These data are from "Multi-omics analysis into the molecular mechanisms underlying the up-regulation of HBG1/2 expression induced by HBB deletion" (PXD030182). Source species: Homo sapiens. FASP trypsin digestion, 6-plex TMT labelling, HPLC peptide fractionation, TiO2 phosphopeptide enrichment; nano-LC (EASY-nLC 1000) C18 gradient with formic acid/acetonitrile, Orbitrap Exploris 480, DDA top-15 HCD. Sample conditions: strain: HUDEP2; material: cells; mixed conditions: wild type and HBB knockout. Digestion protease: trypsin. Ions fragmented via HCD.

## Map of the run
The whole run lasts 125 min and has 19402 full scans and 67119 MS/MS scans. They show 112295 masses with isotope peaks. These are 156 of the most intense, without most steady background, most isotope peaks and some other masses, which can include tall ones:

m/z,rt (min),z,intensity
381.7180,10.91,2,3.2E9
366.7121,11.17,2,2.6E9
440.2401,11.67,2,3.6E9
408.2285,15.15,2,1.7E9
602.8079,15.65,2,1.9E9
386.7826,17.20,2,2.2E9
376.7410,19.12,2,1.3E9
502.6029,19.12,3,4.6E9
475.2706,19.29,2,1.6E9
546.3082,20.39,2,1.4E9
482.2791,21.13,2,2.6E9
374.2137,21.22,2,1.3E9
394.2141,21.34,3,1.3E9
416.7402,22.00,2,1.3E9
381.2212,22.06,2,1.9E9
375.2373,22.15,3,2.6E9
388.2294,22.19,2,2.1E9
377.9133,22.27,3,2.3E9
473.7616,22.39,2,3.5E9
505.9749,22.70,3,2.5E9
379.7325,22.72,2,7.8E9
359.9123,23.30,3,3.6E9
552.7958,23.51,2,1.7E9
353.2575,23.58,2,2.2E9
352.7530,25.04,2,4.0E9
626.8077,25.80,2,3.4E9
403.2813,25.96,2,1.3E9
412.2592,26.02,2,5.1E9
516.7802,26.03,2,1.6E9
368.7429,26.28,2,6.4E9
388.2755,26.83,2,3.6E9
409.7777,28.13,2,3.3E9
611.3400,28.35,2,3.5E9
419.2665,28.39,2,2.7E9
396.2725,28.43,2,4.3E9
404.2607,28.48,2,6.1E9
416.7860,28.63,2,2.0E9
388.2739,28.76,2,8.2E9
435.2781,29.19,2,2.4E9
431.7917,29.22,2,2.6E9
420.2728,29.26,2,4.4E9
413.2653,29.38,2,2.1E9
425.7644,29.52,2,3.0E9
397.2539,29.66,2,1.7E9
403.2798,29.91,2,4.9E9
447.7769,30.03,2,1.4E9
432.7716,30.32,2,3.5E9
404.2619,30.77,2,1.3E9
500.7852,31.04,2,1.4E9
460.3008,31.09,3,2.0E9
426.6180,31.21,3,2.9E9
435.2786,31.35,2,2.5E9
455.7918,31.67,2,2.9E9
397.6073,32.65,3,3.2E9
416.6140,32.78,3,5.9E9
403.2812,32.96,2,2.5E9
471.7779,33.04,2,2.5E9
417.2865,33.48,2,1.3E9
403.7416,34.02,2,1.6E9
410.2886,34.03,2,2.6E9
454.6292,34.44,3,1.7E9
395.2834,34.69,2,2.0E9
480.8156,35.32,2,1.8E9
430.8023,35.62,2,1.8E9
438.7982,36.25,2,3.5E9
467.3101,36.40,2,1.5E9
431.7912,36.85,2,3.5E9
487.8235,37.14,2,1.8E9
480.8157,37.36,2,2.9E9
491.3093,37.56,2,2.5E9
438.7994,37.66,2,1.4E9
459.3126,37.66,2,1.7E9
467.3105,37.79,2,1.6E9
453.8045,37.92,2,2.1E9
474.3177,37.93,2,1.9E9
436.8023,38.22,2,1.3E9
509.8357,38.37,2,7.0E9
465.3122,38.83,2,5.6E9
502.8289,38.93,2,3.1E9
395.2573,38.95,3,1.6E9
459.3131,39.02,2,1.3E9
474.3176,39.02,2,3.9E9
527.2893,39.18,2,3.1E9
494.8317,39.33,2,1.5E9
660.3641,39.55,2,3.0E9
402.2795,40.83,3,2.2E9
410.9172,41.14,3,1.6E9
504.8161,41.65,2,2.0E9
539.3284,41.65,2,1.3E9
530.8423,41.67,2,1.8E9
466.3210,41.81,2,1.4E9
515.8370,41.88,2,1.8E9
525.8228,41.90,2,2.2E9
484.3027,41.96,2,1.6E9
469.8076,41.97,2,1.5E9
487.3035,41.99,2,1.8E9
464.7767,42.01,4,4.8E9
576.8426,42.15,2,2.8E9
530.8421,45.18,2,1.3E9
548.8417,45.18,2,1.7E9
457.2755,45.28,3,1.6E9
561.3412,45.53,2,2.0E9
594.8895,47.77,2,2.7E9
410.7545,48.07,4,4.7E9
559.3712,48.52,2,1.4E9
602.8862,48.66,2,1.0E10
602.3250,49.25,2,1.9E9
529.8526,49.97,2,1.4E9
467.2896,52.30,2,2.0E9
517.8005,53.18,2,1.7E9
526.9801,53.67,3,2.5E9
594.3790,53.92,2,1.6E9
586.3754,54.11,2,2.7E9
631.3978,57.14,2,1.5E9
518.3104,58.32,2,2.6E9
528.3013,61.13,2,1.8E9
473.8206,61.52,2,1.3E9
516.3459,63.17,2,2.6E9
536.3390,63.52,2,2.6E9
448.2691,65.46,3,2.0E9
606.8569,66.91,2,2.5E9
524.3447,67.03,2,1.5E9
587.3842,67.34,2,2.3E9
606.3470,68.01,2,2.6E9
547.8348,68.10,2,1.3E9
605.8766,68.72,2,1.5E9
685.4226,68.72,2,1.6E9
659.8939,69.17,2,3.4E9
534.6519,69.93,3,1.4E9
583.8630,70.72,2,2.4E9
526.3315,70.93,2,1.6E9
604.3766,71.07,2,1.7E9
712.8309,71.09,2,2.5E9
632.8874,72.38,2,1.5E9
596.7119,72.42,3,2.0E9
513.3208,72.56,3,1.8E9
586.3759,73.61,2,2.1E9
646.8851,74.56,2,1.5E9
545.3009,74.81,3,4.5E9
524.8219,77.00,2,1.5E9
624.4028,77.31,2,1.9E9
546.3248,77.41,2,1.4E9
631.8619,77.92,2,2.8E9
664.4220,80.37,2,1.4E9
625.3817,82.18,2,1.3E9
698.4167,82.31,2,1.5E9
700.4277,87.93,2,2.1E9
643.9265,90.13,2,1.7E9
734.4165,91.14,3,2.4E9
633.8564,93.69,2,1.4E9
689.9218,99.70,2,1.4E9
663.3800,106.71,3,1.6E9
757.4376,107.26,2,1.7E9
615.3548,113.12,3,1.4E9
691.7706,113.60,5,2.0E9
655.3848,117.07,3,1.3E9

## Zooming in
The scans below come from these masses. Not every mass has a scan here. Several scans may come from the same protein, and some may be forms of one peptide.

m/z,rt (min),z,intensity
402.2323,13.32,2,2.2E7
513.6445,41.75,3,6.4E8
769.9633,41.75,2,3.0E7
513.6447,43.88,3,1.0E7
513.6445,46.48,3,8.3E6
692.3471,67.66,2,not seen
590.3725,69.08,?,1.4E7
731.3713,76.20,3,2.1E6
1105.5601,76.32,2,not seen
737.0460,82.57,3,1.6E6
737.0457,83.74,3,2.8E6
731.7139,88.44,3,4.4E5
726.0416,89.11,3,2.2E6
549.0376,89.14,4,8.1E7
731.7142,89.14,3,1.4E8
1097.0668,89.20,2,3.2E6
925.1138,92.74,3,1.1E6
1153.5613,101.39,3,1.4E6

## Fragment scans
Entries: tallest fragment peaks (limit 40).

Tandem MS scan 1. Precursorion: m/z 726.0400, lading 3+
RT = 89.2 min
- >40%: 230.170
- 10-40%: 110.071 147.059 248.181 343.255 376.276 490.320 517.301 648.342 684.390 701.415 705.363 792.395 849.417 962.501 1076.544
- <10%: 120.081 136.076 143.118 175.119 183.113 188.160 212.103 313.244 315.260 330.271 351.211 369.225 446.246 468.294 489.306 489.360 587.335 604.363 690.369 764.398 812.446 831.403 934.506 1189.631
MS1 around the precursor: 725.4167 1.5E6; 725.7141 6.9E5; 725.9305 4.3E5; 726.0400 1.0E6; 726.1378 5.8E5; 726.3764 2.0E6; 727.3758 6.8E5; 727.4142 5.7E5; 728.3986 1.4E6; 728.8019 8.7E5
Match: no peptide assigned

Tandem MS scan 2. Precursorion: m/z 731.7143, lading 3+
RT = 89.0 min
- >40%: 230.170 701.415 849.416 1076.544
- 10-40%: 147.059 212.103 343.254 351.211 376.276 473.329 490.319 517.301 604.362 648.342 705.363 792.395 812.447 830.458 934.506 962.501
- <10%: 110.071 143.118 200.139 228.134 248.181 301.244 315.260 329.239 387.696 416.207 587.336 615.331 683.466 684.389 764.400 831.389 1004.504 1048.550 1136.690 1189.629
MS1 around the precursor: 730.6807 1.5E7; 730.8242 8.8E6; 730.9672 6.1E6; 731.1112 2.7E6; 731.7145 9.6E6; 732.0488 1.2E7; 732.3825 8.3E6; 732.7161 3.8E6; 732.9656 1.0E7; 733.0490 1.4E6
Match: [+229.1629]-LC[+71.0371]MGSGLNLC[+71.0371]EPNNK[+229.1629]
Match confidence: probable
Marked peaks:
ion	m/z
internal-LN-CO	200.139
internal-PN	212.103
internal-LN	228.134
tag ion	230.170
a1	315.260
b1	343.254
y4^2+	351.211
y1	376.276
y2	490.319
b2	517.301
y3-NH3	587.336
y3	604.362
b3	648.342
y4-NH3	684.389
y4	701.415
b4	705.363
y12-H2O^2+	764.400
b5	792.395
y5-H2O	812.447
y5	830.458
b6	849.416
a7	934.506
b7	962.501
y6	1004.504
a8	1048.550
b8	1076.544
b9	1189.629

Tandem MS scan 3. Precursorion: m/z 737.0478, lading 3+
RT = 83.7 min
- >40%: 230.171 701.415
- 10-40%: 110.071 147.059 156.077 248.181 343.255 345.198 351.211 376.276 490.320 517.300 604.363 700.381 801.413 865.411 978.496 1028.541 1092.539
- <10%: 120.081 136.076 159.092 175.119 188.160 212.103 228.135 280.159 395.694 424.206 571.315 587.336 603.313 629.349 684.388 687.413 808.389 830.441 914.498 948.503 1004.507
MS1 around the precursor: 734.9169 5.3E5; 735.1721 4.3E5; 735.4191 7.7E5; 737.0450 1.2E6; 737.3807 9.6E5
Compared with scan 2, the neutral mass is about 16.00 Da heavier. Recurring here: that scan's b1, b2, y1, y2, y3, y4, y4^2+ and y6. Shifted by that mass: scan 2's b5 to 808.389, b6 to 865.411, b7 to 978.496, b8 to 1092.539.
Match: [+229.1629]-LC[+71.0371]M[+15.9949]GSGLNLC[+71.0371]EPNNK[+229.1629]
Match confidence: probable
Marked peaks:
ion	m/z
internal-PN	212.103
internal-LN	228.135
tag ion	230.171
b1	343.255
y4^2+	351.211
y1	376.276
y2	490.320
b2	517.300
y3-NH3	587.336
y3	604.363
y4-NH3	684.388
y4	701.415
b6-CH4SO	801.413
b5	808.389
b6	865.411
b7-CH4SO	914.498
b7	978.496
y6	1004.507
b8-CH4SO	1028.541
b8	1092.539

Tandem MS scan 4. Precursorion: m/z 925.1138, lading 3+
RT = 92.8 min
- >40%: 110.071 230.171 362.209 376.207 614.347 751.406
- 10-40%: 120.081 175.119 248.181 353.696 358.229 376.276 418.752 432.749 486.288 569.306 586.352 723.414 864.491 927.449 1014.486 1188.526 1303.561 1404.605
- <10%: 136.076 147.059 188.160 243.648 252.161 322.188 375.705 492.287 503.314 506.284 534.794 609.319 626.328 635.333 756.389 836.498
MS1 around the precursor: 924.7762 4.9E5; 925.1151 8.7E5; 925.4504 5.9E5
Match: [+229.1629]-QQQHLFGSNVTDC[+71.0371]SGNFC[+71.0371]LFR as its M+1 isotope
Match confidence: probable
Marked peaks:
ion	m/z
imm. H	110.071
imm. F	120.081
y1	175.119
tag ion	230.171
y2	322.188
b1	358.229
b4^2+	376.207
b5^2+	432.749
b2	486.288
b6^2+	506.284
b7^2+	534.794
b8-H2O^2+	569.306
a3	586.352
y4	609.319
b3	614.347
b9-H2O^2+	626.328
b9^2+	635.333
a4	723.414
b4	751.406
y5	756.389
a5	836.498
b5	864.491
y7	927.449
y8	1014.486
y9	1188.526
y10	1303.561
y11	1404.605

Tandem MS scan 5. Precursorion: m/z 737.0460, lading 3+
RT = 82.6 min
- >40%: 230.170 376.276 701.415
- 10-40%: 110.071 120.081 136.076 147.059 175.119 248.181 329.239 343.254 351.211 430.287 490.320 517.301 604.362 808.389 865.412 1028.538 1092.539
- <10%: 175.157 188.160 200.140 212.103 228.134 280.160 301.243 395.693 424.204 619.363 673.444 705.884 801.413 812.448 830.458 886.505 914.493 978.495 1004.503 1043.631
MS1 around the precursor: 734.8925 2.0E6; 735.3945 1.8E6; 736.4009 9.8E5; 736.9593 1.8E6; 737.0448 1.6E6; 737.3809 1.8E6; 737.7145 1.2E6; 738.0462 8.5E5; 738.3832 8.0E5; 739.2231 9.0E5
Same precursor as scan 3. Recurring here: scan 3's b7, b8, y1, y2, y3, y4, y4^2+ and y6.
Match: [+229.1629]-LC[+71.0371]M[+15.9949]GSGLNLC[+71.0371]EPNNK[+229.1629]
Match confidence: probable
Marked peaks:
ion	m/z
internal-LN-CO	200.140
internal-PN	212.103
internal-LN	228.134
tag ion	230.170
b1	343.254
y4^2+	351.211
y1	376.276
y2	490.320
b2	517.301
y3	604.362
y4	701.415
b6-CH4SO	801.413
b5	808.389
y5-H2O	812.448
y5	830.458
b6	865.412
b7-CH4SO	914.493
b7	978.495
y6	1004.503
b8-CH4SO	1028.538
b8	1092.539

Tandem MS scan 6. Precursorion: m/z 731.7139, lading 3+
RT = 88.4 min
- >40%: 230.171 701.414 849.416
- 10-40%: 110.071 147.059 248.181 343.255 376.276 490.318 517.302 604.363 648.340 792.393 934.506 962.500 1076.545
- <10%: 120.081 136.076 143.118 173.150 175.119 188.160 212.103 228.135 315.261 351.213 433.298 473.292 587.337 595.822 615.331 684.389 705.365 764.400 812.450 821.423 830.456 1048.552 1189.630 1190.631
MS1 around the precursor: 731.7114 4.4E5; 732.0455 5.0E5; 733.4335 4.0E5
The same precursor as scan 2. Recurring here: that scan's b8, b9, y1, y2, y3, y4, y4^2+ and y5.
Match: [+229.1629]-LC[+71.0371]MGSGLNLC[+71.0371]EPNNK[+229.1629]
Match confidence: probable
Marked peaks:
ion	m/z
internal-PN	212.103
internal-LN	228.135
tag ion	230.171
a1	315.261
b1	343.255
y4^2+	351.213
y1	376.276
y2-NH3	473.292
y2	490.318
b2	517.302
y3-NH3	587.337
y3	604.363
b3	648.340
y4-NH3	684.389
y4	701.414
b4	705.365
y12-H2O^2+	764.400
b5	792.393
y5-H2O	812.450
a6	821.423
y5	830.456
b6	849.416
a7	934.506
b7	962.500
a8	1048.552
b8	1076.545
b9	1189.630
b9 isotope	1190.631

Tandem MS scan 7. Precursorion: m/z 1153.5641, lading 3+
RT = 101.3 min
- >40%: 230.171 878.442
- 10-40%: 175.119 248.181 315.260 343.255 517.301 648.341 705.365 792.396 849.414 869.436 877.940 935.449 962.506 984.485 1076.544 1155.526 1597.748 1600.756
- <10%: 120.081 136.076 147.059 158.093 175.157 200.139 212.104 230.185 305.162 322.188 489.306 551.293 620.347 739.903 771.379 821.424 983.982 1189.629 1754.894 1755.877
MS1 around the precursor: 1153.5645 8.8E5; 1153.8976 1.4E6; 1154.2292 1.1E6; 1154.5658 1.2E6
Relative to scan 2, the neutral mass is about 1265.55 Da heavier. The peaks in common include scan 2's b2, b3, b4, b5, b6, b7, b8 and b9. Moved by the same mass, divided by the ion's charge: scan 2's y4^2+ to 983.982 (y15^2+ here).
Match: [+229.1629]-LC[+71.0371]MGSGLNLC[+71.0371]EPN[+0.9840]NK[+229.1629]EGYYGYTGAFR
Match confidence: probable
Marked peaks:
ion	m/z
imm. F	120.081
imm. Y	136.076
y1-NH3	158.093
y1	175.119
tag ion	230.171
y2-NH3	305.162
a1	315.260
y2	322.188
b1	343.255
a2	489.306
b2	517.301
y5	551.293
a3	620.347
b3	648.341
b4	705.365
y7	771.379
b5	792.396
a6	821.424
b6	849.414
y13^2+	877.940
y13^2+ isotope	878.442
y14^2+	935.449
b7	962.506
y15^2+	983.982
b8	1076.544
b9	1189.629

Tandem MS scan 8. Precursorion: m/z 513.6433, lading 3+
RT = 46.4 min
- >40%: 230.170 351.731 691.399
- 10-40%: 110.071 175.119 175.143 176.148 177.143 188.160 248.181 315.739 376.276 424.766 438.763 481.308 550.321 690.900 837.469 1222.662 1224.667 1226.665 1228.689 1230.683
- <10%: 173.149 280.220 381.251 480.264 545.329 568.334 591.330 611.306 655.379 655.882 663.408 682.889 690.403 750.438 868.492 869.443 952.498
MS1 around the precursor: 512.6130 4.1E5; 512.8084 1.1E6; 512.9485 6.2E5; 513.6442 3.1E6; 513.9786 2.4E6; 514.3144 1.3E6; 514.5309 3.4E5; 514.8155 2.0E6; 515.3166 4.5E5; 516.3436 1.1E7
Match: [+229.1629]-K[+229.1629]DSSLC[+71.0371]K[+229.1629]
Match confidence: probable
Marked peaks:
ion	m/z
tag ion	230.170
b2^2+	351.731
y1	376.276
b4^2+	438.763
y2	550.321
y3	663.408
y4	750.438
y5	837.469
y6	952.498

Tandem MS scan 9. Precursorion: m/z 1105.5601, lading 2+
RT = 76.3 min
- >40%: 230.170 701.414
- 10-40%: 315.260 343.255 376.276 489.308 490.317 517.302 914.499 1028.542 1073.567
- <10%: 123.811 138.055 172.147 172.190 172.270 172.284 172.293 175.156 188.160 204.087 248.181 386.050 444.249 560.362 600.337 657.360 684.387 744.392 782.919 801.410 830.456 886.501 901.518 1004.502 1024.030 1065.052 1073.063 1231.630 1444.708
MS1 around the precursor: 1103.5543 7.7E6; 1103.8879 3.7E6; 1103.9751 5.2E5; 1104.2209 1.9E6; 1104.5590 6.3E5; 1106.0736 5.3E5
Match: [+229.1629]-LC[+71.0371]M[+15.9949]GSGLNLC[+71.0371]EPNNK[+229.1629] as its M+1 isotope
Match confidence: probable
Marked peaks:
ion	m/z
tag ion	230.170
a1	315.260
b1	343.255
y1	376.276
a2	489.308
y2	490.317
b2	517.302
b3-CH4SO	600.337
b4-CH4SO	657.360
y4-NH3	684.387
y4	701.414
b5-CH4SO	744.392
b6-CH4SO	801.410
y5	830.456
b7-CH4SO	914.499
y6	1004.502
b8-CH4SO	1028.542
parent-CH4SO^2+	1073.063
parent-CH4SO^2+ isotope	1073.567
y8	1231.630
b11-CH4SO	1444.708

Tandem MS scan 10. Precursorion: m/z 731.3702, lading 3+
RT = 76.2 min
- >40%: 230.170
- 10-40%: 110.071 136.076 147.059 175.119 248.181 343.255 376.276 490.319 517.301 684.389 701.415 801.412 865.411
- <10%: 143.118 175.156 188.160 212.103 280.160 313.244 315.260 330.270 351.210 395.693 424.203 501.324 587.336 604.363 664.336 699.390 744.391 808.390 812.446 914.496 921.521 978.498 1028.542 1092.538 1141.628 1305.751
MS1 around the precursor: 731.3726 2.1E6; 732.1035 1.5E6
Match: unassigned

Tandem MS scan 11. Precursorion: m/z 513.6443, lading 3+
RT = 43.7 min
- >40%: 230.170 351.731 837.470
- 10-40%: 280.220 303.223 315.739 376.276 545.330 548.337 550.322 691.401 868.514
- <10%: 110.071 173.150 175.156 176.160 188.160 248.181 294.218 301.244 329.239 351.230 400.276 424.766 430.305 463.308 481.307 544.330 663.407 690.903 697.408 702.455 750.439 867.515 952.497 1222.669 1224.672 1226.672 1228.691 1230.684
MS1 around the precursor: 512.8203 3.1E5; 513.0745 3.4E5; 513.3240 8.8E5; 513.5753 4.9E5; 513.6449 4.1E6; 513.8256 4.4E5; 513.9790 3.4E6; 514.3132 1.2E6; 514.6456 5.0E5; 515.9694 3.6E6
The same precursor as scan 8, but 3 min earlier. Recurring here: that scan's b2^2+, y1, y2, y3, y4, y5 and y6.
Match: [+229.1629]-K[+229.1629]DSSLC[+71.0371]K[+229.1629]
Match confidence: probable
Marked peaks:
ion	m/z
tag ion	230.170
b1^2+	294.218
b2^2+	351.731
y1	376.276
y2	550.322
y3	663.407
b2	702.455
y4	750.439
y5	837.470
y6	952.497

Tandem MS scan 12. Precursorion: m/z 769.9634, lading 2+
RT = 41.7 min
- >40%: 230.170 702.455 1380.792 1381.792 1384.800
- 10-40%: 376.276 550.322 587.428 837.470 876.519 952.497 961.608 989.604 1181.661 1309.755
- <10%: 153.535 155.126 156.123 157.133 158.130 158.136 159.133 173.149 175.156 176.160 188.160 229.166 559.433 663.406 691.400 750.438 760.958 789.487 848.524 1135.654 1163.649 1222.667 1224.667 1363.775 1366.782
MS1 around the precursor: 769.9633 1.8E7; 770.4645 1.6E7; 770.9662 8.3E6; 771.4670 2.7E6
Same neutral mass as scan 11, in a different charge state, but 2 min earlier. The peaks in common include scan 11's b2, y1, y2, y3, y4, y5 and y6.
Match: [+229.1629]-K[+229.1629]DSSLC[+71.0371]K[+229.1629]
Match confidence: probable
Marked peaks:
ion	m/z
tag ion	230.170
y1	376.276
y2	550.322
a1	559.433
b1	587.428
y3	663.406
b2	702.455
y4	750.438
parent-H2O^2+	760.958
b3	789.487
y5	837.470
a4	848.524
b4	876.519
y6	952.497
a5	961.608
b5	989.604
a6	1135.654
b6	1163.649

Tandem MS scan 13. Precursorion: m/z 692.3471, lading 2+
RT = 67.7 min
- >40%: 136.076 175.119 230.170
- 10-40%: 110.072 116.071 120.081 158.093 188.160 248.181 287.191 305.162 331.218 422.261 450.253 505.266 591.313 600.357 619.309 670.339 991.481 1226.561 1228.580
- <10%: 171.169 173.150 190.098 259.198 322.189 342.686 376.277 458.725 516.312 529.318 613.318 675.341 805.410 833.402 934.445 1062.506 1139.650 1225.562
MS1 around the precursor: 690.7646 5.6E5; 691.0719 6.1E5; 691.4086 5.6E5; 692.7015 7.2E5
Match: (+229.16)-GYYGYTGAFR
Match confidence: secure
Marked peaks:
ion	m/z
imm. F	120.081
imm. Y	136.076
y1-NH3	158.093
y1	175.119
tag ion	230.170
a1	259.198
b1	287.191
y2-NH3	305.162
y2	322.189
a2	422.261
b2	450.253
y8-H2O^2+	458.725
b3	613.318
b4	670.339
a5	805.410
b5	833.402
b6	934.445
b7	991.481
b8	1062.506

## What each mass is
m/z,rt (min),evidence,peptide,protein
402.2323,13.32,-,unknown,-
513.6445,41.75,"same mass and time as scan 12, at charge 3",[+229.1629]-K[+229.1629]DSSLC[+71.0371]K[+229.1629],TF
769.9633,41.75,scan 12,[+229.1629]-K[+229.1629]DSSLC[+71.0371]K[+229.1629],TF
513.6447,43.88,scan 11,[+229.1629]-K[+229.1629]DSSLC[+71.0371]K[+229.1629],TF
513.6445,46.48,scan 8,[+229.1629]-K[+229.1629]DSSLC[+71.0371]K[+229.1629],TF
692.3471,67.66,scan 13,(+229.16)-GYYGYTGAFR,TF
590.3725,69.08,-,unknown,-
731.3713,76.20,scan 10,unknown,-
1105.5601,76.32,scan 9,[+229.1629]-LC[+71.0371]M[+15.9949]GSGLNLC[+71.0371]EPNNK[+229.1629] as its M+1 isotope,TF
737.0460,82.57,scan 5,[+229.1629]-LC[+71.0371]M[+15.9949]GSGLNLC[+71.0371]EPNNK[+229.1629],TF
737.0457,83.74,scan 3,[+229.1629]-LC[+71.0371]M[+15.9949]GSGLNLC[+71.0371]EPNNK[+229.1629],TF
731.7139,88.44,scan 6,[+229.1629]-LC[+71.0371]MGSGLNLC[+71.0371]EPNNK[+229.1629],TF
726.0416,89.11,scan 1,unknown,-
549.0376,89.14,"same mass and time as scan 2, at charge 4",[+229.1629]-LC[+71.0371]MGSGLNLC[+71.0371]EPNNK[+229.1629],TF
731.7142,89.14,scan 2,[+229.1629]-LC[+71.0371]MGSGLNLC[+71.0371]EPNNK[+229.1629],TF
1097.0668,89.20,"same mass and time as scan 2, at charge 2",[+229.1629]-LC[+71.0371]MGSGLNLC[+71.0371]EPNNK[+229.1629],TF
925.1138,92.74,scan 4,[+229.1629]-QQQHLFGSNVTDC[+71.0371]SGNFC[+71.0371]LFR as its M+1 isotope,TF
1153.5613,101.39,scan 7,[+229.1629]-LC[+71.0371]MGSGLNLC[+71.0371]EPN[+0.9840]NK[+229.1629]EGYYGYTGAFR,TF

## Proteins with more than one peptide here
- Scans 2, 3, 4, 5, 6, 7, 8, 9, 11, 12 and 13: 5 peptides of Serotransferrin (TF, P02787). These scans cover residues 509-541 and 622-642 of its 698 residues.